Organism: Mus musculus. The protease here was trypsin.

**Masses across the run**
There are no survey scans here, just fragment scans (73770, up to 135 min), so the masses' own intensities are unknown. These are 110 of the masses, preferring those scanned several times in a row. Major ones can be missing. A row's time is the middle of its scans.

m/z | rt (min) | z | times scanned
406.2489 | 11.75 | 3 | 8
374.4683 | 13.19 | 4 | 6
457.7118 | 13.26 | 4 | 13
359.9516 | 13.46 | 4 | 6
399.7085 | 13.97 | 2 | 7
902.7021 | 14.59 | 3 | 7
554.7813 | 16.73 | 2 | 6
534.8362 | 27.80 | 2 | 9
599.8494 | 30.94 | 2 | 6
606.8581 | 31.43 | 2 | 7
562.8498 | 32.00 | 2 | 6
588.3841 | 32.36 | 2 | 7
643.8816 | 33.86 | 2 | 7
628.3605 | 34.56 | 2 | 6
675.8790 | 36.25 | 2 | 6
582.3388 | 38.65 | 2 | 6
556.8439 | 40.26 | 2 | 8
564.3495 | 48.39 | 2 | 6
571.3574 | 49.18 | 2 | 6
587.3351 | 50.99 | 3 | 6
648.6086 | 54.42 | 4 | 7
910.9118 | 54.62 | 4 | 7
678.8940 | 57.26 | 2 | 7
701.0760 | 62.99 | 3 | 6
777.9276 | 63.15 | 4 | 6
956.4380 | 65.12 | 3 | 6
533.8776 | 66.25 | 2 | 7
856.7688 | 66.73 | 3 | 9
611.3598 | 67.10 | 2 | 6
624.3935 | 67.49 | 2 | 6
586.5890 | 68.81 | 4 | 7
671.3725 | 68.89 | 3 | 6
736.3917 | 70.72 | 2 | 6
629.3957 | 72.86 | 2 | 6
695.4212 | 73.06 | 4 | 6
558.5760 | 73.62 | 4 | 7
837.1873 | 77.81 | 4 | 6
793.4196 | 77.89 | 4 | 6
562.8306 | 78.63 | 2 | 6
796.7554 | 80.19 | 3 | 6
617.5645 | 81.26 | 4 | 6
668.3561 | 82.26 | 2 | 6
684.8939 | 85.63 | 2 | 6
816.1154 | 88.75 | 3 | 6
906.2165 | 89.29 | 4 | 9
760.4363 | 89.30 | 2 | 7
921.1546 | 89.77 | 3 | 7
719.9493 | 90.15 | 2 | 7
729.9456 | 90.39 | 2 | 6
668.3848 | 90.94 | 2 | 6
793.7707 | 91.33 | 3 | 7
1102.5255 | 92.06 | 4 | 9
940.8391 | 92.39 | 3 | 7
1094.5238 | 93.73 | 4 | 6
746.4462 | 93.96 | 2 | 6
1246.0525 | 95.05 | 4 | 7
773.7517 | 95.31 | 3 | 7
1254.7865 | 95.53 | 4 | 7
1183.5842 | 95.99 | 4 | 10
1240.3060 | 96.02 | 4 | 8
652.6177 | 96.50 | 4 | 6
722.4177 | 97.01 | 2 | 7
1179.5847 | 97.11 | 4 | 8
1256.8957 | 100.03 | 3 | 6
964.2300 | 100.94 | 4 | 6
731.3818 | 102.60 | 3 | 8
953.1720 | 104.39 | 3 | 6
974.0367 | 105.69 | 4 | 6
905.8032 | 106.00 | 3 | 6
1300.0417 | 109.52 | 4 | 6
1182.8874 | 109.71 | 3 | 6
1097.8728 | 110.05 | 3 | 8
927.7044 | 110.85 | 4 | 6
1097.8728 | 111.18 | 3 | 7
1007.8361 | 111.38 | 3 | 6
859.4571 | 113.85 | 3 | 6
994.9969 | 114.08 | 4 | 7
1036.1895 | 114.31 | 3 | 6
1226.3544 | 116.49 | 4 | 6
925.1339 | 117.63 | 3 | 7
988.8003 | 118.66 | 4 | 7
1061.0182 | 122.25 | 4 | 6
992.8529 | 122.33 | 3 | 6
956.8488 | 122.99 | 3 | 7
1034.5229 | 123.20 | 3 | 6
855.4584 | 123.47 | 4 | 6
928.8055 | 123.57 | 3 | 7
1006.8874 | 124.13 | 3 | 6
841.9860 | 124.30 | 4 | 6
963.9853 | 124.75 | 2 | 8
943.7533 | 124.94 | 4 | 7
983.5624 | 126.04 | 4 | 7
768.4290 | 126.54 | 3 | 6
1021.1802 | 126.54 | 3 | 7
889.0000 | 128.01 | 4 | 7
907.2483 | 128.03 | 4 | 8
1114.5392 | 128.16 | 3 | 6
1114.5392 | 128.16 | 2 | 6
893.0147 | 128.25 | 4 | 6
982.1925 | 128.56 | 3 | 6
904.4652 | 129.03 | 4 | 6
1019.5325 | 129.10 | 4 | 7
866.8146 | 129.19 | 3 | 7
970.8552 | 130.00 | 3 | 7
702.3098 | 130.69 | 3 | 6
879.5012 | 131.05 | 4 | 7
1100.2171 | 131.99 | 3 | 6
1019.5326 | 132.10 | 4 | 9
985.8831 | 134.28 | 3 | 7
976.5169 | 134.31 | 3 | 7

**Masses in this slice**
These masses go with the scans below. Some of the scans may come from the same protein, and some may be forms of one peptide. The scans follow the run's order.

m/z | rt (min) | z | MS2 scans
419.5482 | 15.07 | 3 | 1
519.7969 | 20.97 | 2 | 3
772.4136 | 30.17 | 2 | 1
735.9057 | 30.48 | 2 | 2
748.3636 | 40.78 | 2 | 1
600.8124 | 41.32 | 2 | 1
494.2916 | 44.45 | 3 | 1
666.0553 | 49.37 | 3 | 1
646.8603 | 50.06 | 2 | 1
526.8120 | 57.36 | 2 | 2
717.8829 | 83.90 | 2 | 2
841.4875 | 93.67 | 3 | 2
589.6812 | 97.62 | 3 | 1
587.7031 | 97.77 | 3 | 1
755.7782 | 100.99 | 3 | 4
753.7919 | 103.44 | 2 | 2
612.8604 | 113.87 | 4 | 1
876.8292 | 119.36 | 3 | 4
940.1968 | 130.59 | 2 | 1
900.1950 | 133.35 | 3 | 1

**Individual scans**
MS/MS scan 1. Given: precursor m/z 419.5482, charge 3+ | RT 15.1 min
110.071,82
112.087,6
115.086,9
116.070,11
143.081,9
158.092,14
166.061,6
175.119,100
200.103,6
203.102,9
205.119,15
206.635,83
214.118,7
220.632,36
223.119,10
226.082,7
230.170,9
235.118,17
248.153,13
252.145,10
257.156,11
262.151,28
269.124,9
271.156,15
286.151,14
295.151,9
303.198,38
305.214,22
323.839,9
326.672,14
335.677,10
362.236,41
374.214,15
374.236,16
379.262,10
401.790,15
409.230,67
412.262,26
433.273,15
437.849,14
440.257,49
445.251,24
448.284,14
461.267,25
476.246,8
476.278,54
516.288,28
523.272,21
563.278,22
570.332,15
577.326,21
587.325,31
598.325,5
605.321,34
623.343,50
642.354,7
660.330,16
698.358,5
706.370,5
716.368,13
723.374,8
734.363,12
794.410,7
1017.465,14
Ions assigned:
y1+	175.119
y3+	409.230
y3++	205.119
y4+	523.272
b1+	362.236
b2+	476.278
b3+	605.321
b4+	734.363
y1-NH3+	158.092
y2-NH3+	295.151
a2+	448.284
a3+	577.326
a4+	706.370
H immonium	110.071
R-NH3 immonium	112.087
whole tag	305.214
Putative peptide: [+304.2071]-GNEENPHR, probability 0.99

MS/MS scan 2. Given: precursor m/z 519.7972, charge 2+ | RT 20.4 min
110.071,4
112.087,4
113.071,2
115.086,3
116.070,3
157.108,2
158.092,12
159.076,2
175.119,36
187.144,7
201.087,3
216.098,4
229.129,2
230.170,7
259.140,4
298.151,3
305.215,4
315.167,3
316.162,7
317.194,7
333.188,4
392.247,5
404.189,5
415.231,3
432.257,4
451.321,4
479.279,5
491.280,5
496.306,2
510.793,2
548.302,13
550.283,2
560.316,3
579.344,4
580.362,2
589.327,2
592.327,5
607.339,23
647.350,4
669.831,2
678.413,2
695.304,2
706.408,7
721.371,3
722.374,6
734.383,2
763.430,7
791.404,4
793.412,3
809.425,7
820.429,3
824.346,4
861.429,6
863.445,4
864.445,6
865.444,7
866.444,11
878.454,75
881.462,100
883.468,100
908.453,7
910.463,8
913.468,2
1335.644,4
Ions assigned:
y1+	175.119
y3+	333.188
y4+	432.257
y5+	560.316
y6+	647.350
b1+	392.247
b2+	479.279
b3+	607.339
b4+	706.408
b5+	763.430
y1-H2O+	157.108
y1-NH3+	158.092
y2-NH3+	259.140
y3-NH3+	316.162
y4-NH3+	415.231
b3-H2O+	589.327
a3+	579.344
a4+	678.413
prec-H2O++	510.793
SQV internal	315.167
R-NH3 immonium	112.087
whole tag	305.215
Putative peptide: [+304.2071]-SSQVGTR, probability 0.90
Another precursor seems to contribute: [+304.2071]-SEAEAAR (2+), giving y3+ 317.194, b3+ 592.327, b4+ 721.371, b6+ 863.445

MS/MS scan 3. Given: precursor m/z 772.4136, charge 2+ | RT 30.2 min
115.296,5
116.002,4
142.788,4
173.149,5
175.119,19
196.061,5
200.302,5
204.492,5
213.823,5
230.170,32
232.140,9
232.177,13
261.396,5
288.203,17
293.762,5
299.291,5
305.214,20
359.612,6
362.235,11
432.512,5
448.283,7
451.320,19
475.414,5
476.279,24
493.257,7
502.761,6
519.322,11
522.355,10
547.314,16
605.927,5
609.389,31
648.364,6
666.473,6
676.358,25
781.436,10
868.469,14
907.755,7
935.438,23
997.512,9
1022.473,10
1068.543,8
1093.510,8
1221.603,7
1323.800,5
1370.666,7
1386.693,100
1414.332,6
Ions assigned:
y1+	451.320
y2+	522.355
y3+	609.389
y5+	781.436
y6+	868.469
y7+	997.512
y8+	1068.543
b1+	362.235
b2+	476.279
b3+	547.314
b4+	676.358
b7+	935.438
b8+	1022.473
b9+	1093.510
a2+	448.283
a3+	519.322
a4+	648.364
whole tag	305.214
Putative peptide: [+304.2071]-GNAESGDSAK[+304.2071], probability 0.99

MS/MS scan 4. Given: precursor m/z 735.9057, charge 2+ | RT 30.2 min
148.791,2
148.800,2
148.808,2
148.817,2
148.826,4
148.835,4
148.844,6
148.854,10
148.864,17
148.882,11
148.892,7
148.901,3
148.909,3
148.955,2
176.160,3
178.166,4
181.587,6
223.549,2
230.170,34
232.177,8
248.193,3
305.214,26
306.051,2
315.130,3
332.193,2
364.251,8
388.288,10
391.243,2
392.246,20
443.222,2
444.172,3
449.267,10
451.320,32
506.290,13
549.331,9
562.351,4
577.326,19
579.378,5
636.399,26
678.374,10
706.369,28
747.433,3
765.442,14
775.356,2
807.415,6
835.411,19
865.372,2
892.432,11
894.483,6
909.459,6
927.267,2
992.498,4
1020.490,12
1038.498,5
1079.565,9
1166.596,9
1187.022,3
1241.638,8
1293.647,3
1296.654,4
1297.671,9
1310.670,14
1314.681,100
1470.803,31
Ions assigned:
y1+	451.320
y2+	579.378
y3+	636.399
y4+	765.442
y5+	894.483
y8+	1079.565
b1+	392.246
b2+	449.267
b3+	506.290
b4+	577.326
b5+	706.369
b6+	835.411
b7+	892.432
b8+	1020.490
y2-NH3+	562.351
y4-H2O+	747.433
a1+	364.251
a4+	549.331
a5+	678.374
a6+	807.415
a8+	992.498
prec+	1470.803
EGQ internal	315.130
EEGQ internal	444.172
whole tag	305.214
Putative peptide: [+304.2071]-SGGAEEGQK[+304.2071], probability 0.99

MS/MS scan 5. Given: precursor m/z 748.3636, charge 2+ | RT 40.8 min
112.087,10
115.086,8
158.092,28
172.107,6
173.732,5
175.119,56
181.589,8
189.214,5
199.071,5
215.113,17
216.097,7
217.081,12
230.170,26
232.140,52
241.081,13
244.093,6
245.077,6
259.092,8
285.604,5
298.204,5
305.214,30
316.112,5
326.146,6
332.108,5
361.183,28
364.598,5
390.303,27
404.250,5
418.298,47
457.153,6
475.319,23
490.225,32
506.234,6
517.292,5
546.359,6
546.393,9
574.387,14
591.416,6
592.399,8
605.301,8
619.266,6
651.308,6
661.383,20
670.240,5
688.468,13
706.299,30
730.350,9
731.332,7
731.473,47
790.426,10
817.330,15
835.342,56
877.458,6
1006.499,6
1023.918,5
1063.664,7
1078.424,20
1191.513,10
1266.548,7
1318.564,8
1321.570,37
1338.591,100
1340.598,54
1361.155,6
Ions assigned:
y1+	175.119
y2+	232.140
y3+	361.183
y4+	490.225
y5+	619.266
y6+	706.299
y7+	835.342
y10+	1078.424
b1+	418.298
b2+	475.319
b3+	546.359
b4+	661.383
b5+	790.426
b6+	877.458
b7+	1006.499
y1-NH3+	158.092
y2-NH3+	215.113
y7-H2O+	817.330
a1+	390.303
ES-H2O internal	199.071
ES internal	217.081
EE-H2O internal	241.081
GAD internal	244.093
DE internal	245.077
EE internal	259.092
ADE internal	316.112
DES internal	332.108
R-NH3 immonium	112.087
whole tag	305.214
Putative peptide: [+304.2071]-LGADESEEEGR, probability 0.99

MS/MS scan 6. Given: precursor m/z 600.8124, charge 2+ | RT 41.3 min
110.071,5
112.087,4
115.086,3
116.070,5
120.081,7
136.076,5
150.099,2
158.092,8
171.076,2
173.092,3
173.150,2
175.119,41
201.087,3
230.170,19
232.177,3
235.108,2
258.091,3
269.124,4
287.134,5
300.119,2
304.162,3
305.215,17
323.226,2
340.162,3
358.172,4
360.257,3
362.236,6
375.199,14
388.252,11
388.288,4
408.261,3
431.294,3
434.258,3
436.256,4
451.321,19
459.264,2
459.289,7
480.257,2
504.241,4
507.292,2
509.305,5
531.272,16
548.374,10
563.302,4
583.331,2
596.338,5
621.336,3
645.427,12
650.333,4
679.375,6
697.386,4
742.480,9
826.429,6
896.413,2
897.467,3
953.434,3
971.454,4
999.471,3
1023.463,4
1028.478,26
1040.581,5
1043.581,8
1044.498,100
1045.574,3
Ions assigned:
y1+	175.119
y2+	304.162
y3+	375.199
y4+	504.241
b1+	362.236
b2+	509.305
b3+	596.338
b4+	697.386
b5+	826.429
b6+	897.467
y1-NH3+	158.092
y2-NH3+	287.134
y3-NH3+	358.172
b4-H2O+	679.375
R-NH3 immonium	112.087
F immonium	120.081
whole tag	305.215
Putative peptide: [+304.2071]-GFSTEAER, probability 0.99

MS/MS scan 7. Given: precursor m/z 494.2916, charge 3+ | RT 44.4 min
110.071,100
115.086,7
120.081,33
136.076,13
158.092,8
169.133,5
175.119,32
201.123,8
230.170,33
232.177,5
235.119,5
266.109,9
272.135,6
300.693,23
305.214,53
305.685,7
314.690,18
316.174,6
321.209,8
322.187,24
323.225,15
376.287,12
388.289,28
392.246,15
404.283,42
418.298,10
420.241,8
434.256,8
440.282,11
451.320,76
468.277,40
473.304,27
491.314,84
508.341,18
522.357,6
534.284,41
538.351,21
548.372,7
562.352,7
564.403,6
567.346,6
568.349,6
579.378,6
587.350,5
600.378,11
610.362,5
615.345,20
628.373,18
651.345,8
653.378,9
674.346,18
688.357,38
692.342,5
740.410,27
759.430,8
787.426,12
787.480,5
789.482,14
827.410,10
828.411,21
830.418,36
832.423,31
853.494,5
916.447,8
Ions assigned:
y1+	451.320
y2+	538.351
y3+	653.378
y4+	740.410
y5+	853.494
b1+	404.283
b2+	491.314
b3+	628.373
b3++	314.690
b2-H2O+	473.304
b3-H2O+	610.362
b3-H2O++	305.685
a1+	376.287
a3+	600.378
H immonium	110.071
whole tag	305.214
Putative peptide: [+304.2071]-VSHLSDSK[+304.2071], probability 0.99

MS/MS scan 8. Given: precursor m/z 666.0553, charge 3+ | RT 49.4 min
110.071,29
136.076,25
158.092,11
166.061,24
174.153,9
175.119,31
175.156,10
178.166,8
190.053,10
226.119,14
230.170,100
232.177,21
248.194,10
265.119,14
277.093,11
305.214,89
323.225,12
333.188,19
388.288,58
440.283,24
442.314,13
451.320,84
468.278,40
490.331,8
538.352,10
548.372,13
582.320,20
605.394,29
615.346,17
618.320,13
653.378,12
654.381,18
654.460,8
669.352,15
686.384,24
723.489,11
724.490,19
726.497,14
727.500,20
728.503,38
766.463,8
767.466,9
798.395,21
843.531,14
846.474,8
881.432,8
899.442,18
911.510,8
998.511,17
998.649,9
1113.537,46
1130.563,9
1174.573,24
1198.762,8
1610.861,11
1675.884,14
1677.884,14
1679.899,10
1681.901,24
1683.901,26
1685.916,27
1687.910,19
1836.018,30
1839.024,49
Ions assigned:
y1+	451.320
y2++	442.314
y3+	998.649
y5+	1198.762
b1+	468.278
b2+	582.320
b3+	669.352
b4+	798.395
b5+	899.442
b6+	998.511
b7+	1113.537
b5-H2O+	881.432
a1+	440.283
Y immonium	136.076
whole tag	305.214
Putative peptide: [+304.2071]-YNSETVDK[+304.2071]K[+304.2071], probability 0.99

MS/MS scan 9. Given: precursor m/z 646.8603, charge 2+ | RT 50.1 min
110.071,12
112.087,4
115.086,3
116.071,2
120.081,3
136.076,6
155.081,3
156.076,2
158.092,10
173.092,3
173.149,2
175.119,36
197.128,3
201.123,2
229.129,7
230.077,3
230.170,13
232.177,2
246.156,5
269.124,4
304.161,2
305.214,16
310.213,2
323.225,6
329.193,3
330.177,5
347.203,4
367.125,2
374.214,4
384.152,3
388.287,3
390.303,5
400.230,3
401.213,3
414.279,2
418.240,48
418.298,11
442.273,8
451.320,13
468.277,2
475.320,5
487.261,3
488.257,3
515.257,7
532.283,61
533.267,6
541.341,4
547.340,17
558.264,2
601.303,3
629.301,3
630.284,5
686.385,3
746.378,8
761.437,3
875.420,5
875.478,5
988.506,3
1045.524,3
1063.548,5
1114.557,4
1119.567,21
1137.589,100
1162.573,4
Ions assigned:
y1+	175.119
y2+	246.156
y3+	347.203
y4+	418.240
y5+	532.283
y7+	746.378
y8+	875.420
b1+	418.298
b2+	547.340
b4+	761.437
b5+	875.478
y1-NH3+	158.092
y2-NH3+	229.129
y3-H2O+	329.193
y3-NH3+	330.177
y4-H2O+	400.230
y4-NH3+	401.213
y5-NH3+	515.257
y6-H2O+	629.301
y6-NH3+	630.284
a1+	390.303
AT-H2O internal	155.081
AT internal	173.092
N[+0.9840]N internal	230.077
R-NH3 immonium	112.087
whole tag	305.214
Putative peptide: [+304.2071]-IEVN[+0.9840]NATAR, probability 0.85; [+304.2071]-IEVNN[+0.9840]ATAR, probability 0.15
Localization is not certain.

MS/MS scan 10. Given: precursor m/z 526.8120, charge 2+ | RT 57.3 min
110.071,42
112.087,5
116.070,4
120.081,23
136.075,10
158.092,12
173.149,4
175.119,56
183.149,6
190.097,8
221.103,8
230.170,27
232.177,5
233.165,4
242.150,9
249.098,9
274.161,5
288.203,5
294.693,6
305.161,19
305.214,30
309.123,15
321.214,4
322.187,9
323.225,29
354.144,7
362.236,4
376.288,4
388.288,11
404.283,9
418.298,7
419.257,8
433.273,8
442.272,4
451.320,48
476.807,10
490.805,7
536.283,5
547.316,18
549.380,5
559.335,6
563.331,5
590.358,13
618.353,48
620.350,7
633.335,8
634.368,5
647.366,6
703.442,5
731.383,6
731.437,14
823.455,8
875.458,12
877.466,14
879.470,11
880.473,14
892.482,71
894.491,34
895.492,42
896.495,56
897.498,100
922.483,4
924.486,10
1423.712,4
Ions assigned:
y1+	175.119
y2+	322.187
y5+	563.331
y6+	634.368
b1+	419.257
b3+	547.316
b4+	618.353
b5+	731.437
y1-NH3+	158.092
y2-NH3+	305.161
a4+	590.358
a5+	703.442
GAI internal	242.150
R-NH3 immonium	112.087
F immonium	120.081
whole tag	305.214
Putative peptide: [+304.2071]-NAGAIFR, probability 0.99

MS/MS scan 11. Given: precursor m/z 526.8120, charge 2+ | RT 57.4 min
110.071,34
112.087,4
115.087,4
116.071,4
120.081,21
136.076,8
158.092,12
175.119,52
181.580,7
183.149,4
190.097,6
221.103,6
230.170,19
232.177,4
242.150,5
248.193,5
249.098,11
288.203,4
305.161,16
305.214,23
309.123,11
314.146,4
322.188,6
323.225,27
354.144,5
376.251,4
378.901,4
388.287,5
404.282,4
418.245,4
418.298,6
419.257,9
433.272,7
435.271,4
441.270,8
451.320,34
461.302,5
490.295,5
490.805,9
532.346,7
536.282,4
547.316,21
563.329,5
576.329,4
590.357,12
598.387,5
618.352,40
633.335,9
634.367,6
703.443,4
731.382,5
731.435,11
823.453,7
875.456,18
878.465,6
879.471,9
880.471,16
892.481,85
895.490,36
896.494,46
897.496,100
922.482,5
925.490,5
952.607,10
The same precursor as scan 10 and at about the same time. Shared peaks include scan 10's b1+, b3+, b4+, b5+, y1+, y2+, y5+ and y6+.
Ions assigned:
y1+	175.119
y2+	322.188
y3+	435.271
y5+	563.329
y6+	634.367
b1+	419.257
b2+	490.295
b3+	547.316
b4+	618.352
b5+	731.435
y1-NH3+	158.092
y2-NH3+	305.161
y3-NH3+	418.245
a4+	590.357
a5+	703.443
GAI internal	242.150
R-NH3 immonium	112.087
F immonium	120.081
whole tag	305.214
Putative peptide: [+304.2071]-NAGAIFR, probability 0.99

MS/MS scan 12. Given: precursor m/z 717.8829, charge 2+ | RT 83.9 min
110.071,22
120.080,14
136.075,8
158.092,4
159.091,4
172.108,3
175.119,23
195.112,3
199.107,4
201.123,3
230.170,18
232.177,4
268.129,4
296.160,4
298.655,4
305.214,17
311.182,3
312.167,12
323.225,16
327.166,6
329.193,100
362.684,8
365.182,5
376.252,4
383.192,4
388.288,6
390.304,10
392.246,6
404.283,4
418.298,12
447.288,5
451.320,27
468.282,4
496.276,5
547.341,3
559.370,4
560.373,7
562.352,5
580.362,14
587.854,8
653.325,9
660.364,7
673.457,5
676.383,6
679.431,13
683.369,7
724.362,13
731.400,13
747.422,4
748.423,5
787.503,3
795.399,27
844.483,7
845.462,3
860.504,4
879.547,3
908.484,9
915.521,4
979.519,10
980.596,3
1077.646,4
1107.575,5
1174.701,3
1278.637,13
Ions assigned:
y1+	175.119
y3+	329.193
b1+	418.298
b2+	547.341
b3+	676.383
b4+	747.422
b5+	860.504
y1-NH3+	158.092
y3-H2O+	311.182
y3-NH3+	312.167
a1+	390.304
whole tag	305.214
Putative peptide: [+304.2071]-IEEALMDPGR, probability 0.99

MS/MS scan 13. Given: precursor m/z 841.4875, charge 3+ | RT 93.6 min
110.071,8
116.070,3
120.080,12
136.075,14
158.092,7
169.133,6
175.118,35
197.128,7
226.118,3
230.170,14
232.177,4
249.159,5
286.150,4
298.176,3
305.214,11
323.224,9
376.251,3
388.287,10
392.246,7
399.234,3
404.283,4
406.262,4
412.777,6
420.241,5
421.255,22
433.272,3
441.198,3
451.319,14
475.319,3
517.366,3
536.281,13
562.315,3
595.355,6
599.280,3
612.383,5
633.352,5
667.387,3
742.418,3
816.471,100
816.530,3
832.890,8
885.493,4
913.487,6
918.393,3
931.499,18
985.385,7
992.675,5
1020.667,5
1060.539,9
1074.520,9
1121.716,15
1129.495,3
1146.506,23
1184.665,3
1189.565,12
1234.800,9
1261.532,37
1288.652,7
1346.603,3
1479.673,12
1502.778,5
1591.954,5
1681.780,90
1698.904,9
Ions assigned:
y1+	175.118
y5+	612.383
y7+	816.471
y8+	931.499
y9+	1060.539
y11+	1288.652
y13+	1502.778
y15+	1698.904
b1+	392.246
b2++	412.777
b4+	1020.667
b5+	1121.716
b6+	1234.800
b9+	1591.954
y1-NH3+	158.092
y2-NH3+	286.150
y3-NH3+	399.234
y5-NH3+	595.355
y6-NH3+	742.418
a4+	992.675
PV-CO internal	169.133
PV internal	197.128
PVT internal	298.176
F immonium	120.080
whole tag	305.214
Putative peptide: [+304.2071]-SK[+304.2071]PVTIVEEN[+0.9840]GFPVLQR, probability 0.99

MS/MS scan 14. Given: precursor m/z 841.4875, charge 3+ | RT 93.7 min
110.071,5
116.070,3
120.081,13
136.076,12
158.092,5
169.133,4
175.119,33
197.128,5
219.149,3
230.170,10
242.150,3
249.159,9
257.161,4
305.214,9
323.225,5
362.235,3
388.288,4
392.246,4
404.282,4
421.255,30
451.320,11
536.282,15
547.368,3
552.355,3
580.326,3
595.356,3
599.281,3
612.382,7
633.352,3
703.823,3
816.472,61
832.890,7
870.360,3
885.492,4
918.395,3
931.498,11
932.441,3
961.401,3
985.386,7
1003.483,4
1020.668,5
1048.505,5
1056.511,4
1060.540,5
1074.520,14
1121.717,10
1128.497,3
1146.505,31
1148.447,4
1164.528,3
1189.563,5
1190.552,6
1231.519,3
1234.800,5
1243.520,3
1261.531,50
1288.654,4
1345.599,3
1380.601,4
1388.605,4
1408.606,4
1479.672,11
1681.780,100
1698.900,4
The same precursor as scan 13 and at about the same time. The peaks in common include that scan's b6+, y1+, y5+, y7+, y8+, y9+, y11+ and y15+.
Ions assigned:
y1+	175.119
y5+	612.382
y7+	816.472
y8+	931.498
y9+	1060.540
y11+	1288.654
y15+	1698.900
b1+	392.246
b4+	1020.668
b5+	1121.717
b6+	1234.800
y1-NH3+	158.092
y5-NH3+	595.356
b5-H2O++	552.355
F immonium	120.081
whole tag	305.214
Putative peptide: [+304.2071]-SK[+304.2071]PVTIVEEN[+0.9840]GFPVLQR, probability 0.99

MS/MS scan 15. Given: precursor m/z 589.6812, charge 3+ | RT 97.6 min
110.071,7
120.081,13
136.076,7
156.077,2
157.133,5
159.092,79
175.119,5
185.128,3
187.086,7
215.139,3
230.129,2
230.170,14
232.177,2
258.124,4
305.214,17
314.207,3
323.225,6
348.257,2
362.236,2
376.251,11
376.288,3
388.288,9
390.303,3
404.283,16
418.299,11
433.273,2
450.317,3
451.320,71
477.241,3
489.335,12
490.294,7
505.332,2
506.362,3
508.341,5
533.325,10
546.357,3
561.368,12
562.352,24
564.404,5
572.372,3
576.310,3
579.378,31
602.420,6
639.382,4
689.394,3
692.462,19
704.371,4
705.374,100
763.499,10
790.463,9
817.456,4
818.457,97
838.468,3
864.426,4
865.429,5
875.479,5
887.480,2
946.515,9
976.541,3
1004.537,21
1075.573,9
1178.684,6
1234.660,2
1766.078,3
Ions assigned:
y1+	451.320
y2+	579.378
y3+	692.462
y4+	763.499
b1+	404.283
b2+	533.325
b4+	705.374
b5+	818.457
b6+	1004.537
b7+	1075.573
y2-H2O+	561.368
a1+	376.288
a2+	505.332
a3+	562.352
a5+	790.463
a6+	976.541
AL-CO internal	157.133
AL internal	185.128
WA-CO internal	230.129
WA internal	258.124
W immonium	159.092
whole tag	305.214
Putative peptide: [+304.2071]-VEGDIWALQK[+304.2071], probability 0.99

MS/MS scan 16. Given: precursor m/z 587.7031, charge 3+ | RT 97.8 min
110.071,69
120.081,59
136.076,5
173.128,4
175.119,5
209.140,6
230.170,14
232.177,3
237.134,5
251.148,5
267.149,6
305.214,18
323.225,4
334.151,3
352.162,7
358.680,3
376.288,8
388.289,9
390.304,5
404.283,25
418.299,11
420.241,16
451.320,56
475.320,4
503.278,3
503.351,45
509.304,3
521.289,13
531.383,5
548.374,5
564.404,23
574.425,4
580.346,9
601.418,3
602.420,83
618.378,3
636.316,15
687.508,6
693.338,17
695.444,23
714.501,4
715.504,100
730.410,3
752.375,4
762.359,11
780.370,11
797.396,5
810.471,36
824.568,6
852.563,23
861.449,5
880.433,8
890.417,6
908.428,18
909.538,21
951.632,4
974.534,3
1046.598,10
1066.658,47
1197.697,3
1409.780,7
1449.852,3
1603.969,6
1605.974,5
Ions assigned:
y1+	451.320
y2+	564.404
y3+	695.444
y4+	810.471
y5+	909.538
y6+	1046.598
y7++	580.346
b1+	404.283
b2+	503.351
b3+	602.420
b4+	715.504
b5+	852.563
b6+	951.632
b7+	1066.658
b8+	1197.697
a1+	376.288
a3+	574.425
a4+	687.508
a5+	824.568
HV-CO internal	209.140
HV internal	237.134
LH internal	251.148
HVD internal	352.162
H immonium	110.071
whole tag	305.214
Putative peptide: [+304.2071]-VVVLHVDMLK[+304.2071], probability 0.99

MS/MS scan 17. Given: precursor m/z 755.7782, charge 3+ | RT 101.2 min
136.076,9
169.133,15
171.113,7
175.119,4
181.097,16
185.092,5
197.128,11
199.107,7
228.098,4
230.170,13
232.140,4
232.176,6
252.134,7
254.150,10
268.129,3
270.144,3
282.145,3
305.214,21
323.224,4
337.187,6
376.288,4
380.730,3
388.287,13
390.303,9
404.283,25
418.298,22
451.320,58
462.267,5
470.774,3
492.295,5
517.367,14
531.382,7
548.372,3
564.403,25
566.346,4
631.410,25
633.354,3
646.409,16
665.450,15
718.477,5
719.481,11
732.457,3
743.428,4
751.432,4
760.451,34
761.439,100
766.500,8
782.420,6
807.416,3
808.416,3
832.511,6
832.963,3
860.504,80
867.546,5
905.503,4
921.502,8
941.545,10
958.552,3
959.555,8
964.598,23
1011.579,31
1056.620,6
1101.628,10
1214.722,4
Ions assigned:
y1+	451.320
y2+	564.403
y3+	665.450
y4+	766.500
y5+	867.546
y6+	964.598
b1+	418.298
b2+	531.382
b3+	646.409
b4+	761.439
b5+	860.504
b7+	1056.620
b4-H2O+	743.428
a1+	390.303
a5+	832.511
VP-CO internal	169.133
PT-CO internal	171.113
PT-H2O internal	181.097
SP internal	185.092
VP internal	197.128
PT internal	199.107
PVG internal	254.150
whole tag	305.214
Putative peptide: [+304.2071]-ILDDVPVGTSPTTTLK[+304.2071], probability 0.99
Another precursor seems to contribute: [+304.2071]-VINEPTAAALAYGLDK[+304.2071]SEDK[+304.2071] (4+), giving b2+ 517.367, y2+ 566.346, b3+ 631.410, b4+ 760.451, y4+ 782.420, b6+ 958.552, y5+ 1214.722

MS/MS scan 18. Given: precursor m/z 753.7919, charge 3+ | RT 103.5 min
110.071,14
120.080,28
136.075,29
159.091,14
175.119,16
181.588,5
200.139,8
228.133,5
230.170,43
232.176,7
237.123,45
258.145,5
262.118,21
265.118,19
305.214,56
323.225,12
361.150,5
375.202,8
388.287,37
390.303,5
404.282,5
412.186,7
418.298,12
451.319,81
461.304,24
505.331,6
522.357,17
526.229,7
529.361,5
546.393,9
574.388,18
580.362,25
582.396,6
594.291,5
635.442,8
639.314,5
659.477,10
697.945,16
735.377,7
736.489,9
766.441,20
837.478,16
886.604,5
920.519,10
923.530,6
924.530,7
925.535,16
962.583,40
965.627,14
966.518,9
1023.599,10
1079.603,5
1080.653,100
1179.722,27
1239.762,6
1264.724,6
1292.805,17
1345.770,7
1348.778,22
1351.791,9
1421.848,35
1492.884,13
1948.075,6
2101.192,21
Ions assigned:
y1+	451.319
y2+	522.357
y3+	635.442
y4+	736.489
y6+	962.583
y7++	697.945
b2+	265.118
b3+	412.186
b4+	526.229
b5+	639.314
y2-NH3+	505.331
b6-NH3+	735.377
a2+	237.123
FNI internal	375.202
LIK[+304.2071] internal	659.477
F immonium	120.080
Y immonium	136.075
whole tag	305.214
Putative peptide: TYFNILIK[+304.2071]PETLAK[+304.2071], probability 0.99

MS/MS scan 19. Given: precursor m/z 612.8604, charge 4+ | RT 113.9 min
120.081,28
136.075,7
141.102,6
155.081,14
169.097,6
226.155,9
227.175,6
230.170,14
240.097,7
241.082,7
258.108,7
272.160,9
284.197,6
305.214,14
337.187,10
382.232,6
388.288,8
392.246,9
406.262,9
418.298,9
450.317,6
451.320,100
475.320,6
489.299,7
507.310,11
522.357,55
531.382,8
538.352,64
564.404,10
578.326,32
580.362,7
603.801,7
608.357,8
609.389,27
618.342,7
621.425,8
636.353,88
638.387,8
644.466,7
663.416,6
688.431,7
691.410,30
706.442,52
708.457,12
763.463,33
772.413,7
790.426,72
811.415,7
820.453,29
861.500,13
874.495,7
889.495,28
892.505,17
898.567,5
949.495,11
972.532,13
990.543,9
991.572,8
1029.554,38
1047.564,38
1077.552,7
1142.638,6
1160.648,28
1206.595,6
Ions assigned:
y1+	451.320
y2+	538.352
y3+	609.389
y4+	706.442
y5+	763.463
y5++	382.232
y6+	892.505
y7+	991.572
b1+	406.262
b2+	507.310
b3+	636.353
b5+	790.426
b6+	889.495
b7+	990.543
b8+	1047.564
b9+	1160.648
y4-H2O+	688.431
y6-H2O+	874.495
b2-H2O+	489.299
b3-H2O+	618.342
b5-H2O+	772.413
b7-H2O+	972.532
b8-H2O+	1029.554
b9-H2O+	1142.638
a6+	861.500
prec-H2O++++	608.357
PA-CO internal	141.102
PG internal	155.081
PA internal	169.097
LI internal	227.175
TGL internal	272.160
GLI internal	284.197
whole tag	305.214
Putative peptide: [+304.2071]-TTEPGVTGLILAVEGPASK[+304.2071], probability 0.99

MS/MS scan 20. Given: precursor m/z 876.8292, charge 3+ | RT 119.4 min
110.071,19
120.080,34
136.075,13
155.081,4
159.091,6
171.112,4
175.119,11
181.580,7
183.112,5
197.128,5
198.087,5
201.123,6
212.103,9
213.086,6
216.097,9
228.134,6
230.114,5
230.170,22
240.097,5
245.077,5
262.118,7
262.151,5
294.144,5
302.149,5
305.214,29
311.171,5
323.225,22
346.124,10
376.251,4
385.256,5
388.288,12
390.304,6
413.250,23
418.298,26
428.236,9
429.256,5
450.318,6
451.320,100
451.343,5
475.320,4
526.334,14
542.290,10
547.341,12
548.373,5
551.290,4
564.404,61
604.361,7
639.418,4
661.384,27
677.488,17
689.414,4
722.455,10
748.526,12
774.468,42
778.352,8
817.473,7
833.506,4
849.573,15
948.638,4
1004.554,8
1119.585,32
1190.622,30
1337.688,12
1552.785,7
Ions assigned:
y1+	451.320
y2+	564.404
y3+	677.488
y4+	748.526
y5+	849.573
y6+	948.638
b1+	418.298
b2+	547.341
b3+	661.384
b4+	774.468
b6+	1004.554
b7+	1119.585
b8+	1190.622
b9+	1337.688
b11+	1552.785
a1+	390.304
VT-H2O internal	183.112
NT-H2O internal	198.087
VT internal	201.123
TQ-H2O internal	212.103
NT internal	216.097
NL internal	228.134
TQ internal	230.114
ED internal	245.077
FN internal	262.118
TED internal	346.124
F immonium	120.080
whole tag	305.214
Putative peptide: [+304.2071]-IENLTEDAFNTQVTALIK[+304.2071], probability 0.99

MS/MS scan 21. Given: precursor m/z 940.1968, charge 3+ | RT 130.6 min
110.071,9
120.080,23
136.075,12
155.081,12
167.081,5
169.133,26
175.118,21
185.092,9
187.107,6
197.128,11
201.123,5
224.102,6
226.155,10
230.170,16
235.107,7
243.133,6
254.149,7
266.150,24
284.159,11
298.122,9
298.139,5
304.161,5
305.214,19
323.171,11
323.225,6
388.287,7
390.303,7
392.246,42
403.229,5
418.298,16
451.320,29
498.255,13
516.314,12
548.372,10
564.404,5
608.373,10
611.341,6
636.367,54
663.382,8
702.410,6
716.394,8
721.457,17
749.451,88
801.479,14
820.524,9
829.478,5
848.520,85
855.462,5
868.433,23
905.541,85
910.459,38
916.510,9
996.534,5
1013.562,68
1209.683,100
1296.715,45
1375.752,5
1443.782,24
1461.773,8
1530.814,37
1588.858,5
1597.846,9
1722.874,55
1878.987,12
Ions assigned:
y1+	175.118
y2+	304.161
y3+	403.229
y4+	516.314
y6+	716.394
y7+	829.478
y8+	916.510
y9+	1013.562
y11+	1209.683
y12+	1296.715
y13+	1443.782
y14+	1530.814
b1+	392.246
b3+	636.367
b4+	749.451
b5+	848.520
b6+	905.541
y9-NH3+	996.534
a3+	608.373
a4+	721.457
a5+	820.524
GP internal	155.081
SP-H2O internal	167.081
PV-CO internal	169.133
SP internal	185.092
VS internal	187.107
PV internal	197.128
SL internal	201.123
SF internal	235.107
EI internal	243.133
VGP internal	254.149
PVS-H2O internal	266.150
PVS internal	284.159
PSLAE internal	498.255
PSLAEI internal	611.341
F immonium	120.080
whole tag	305.214
Putative peptide: [+304.2071]-SPFLVGPVSVSFSPVPSLAEIVER with an M+1 precursor, probability 0.99

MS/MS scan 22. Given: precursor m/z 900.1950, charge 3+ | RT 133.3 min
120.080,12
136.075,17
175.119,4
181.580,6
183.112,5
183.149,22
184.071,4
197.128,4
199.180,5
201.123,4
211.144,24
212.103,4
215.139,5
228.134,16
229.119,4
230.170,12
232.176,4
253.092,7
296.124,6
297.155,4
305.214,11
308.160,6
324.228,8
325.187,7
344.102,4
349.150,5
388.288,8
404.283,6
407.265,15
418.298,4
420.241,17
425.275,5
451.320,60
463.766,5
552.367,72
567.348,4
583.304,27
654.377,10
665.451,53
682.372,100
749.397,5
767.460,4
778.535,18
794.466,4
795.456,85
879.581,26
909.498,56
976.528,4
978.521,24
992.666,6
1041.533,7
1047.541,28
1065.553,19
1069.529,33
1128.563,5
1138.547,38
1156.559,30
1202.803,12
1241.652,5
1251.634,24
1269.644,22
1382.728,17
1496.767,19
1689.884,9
Ions assigned:
y1+	451.320
y2+	552.367
y3+	665.451
y4+	778.535
y5+	879.581
y6+	992.666
y8+	1202.803
b1+	420.241
b2+	583.304
b3+	682.372
b4+	795.456
b5+	909.498
b6+	1069.529
b7+	1156.559
b8+	1269.644
b9+	1382.728
b10+	1496.767
y3-H2O++	324.228
b7-H2O+	1138.547
b8-H2O+	1251.634
b12-NH3+	1689.884
a3+	654.377
a4+	767.460
a6+	1041.533
a7+	1128.563
a8+	1241.652
SI-H2O internal	183.112
PL-CO internal	183.149
LT-H2O internal	197.128
SI internal	201.123
PL internal	211.144
NP internal	212.103
LT internal	215.139
LN internal	228.134
LNP internal	325.187
PLLT internal	425.275
Y immonium	136.075
whole tag	305.214
Putative peptide: [+304.2071]-DYVLNC[+57.0215]SILNPLLTLLTK[+304.2071], probability 0.99

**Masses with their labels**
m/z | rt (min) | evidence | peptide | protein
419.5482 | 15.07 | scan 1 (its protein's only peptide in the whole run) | [+304.2071]-GNEENPHR | B4galt3 (rests on one peptide)
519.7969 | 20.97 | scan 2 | [+304.2071]-SSQVGTR | Incenp
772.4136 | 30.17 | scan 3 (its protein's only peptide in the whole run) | [+304.2071]-GNAESGDSAK[+304.2071] | Scaf4 (or a close relative) (rests on one peptide)
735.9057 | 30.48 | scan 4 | [+304.2071]-SGGAEEGQK[+304.2071] | Pdcd11
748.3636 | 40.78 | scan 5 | [+304.2071]-LGADESEEEGR | Nrdc
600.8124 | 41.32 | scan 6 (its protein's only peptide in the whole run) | [+304.2071]-GFSTEAER | Ttc27 (rests on one peptide)
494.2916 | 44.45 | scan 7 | [+304.2071]-VSHLSDSK[+304.2071] | Pdcd11
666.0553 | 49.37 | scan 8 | [+304.2071]-YNSETVDK[+304.2071]K[+304.2071] | Nrdc
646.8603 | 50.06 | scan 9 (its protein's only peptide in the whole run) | [+304.2071]-IEVN[+0.9840]NATAR (site uncertain) | Rbfox1 (or a close relative) (rests on one peptide)
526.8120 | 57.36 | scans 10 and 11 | [+304.2071]-NAGAIFR | Pdcd11
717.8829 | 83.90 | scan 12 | [+304.2071]-IEEALMDPGR | Pdcd11
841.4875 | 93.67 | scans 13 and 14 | [+304.2071]-SK[+304.2071]PVTIVEEN[+0.9840]GFPVLQR | Incenp
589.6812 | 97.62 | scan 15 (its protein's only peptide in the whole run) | [+304.2071]-VEGDIWALQK[+304.2071] | Mrpl49 (rests on one peptide)
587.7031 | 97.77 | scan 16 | [+304.2071]-VVVLHVDMLK[+304.2071] | Pdcd11
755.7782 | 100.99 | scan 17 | [+304.2071]-ILDDVPVGTSPTTTLK[+304.2071] | Pdcd11
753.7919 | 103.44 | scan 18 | TYFNILIK[+304.2071]PETLAK[+304.2071] | Nrdc
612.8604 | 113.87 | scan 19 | [+304.2071]-TTEPGVTGLILAVEGPASK[+304.2071] | Pdcd11
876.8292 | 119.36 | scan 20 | [+304.2071]-IENLTEDAFNTQVTALIK[+304.2071] | Nrdc
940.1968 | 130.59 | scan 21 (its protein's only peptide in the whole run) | [+304.2071]-SPFLVGPVSVSFSPVPSLAEIVER with an M+1 precursor | B4galt3 (rests on one peptide)
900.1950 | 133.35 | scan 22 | [+304.2071]-DYVLNC[+57.0215]SILNPLLTLLTK[+304.2071] | Kpna6

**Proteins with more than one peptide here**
- Scans 1 and 21: 2 peptides of Beta-1,4-galactosyltransferase 3 (B4galt3, Q91YY2). These scans cover residues 83-106 and 298-305 of its 395 residues.
- Scans 2, 13 and 14: 2 peptides of Inner centromere protein (Incenp, Q9WU62). These scans cover residues 93-99 and 103-119 of its 880 residues.
- Scans 4, 7, 10, 11, 12, 16, 17 and 19: 7 peptides of Protein RRP5 homolog (Pdcd11, Q6NS46). These scans cover residues 379-385, 396-403, 894-903, 982-1000, 1079-1094, 1429-1437 and 1582-1591 of its 1862 residues.
- Scans 5, 8, 18 and 20: 4 peptides of Nardilysin (Nrdc, Q8BHG1). These scans cover residues 80-90, 812-825, 997-1005 and 1017-1034 of its 1161 residues.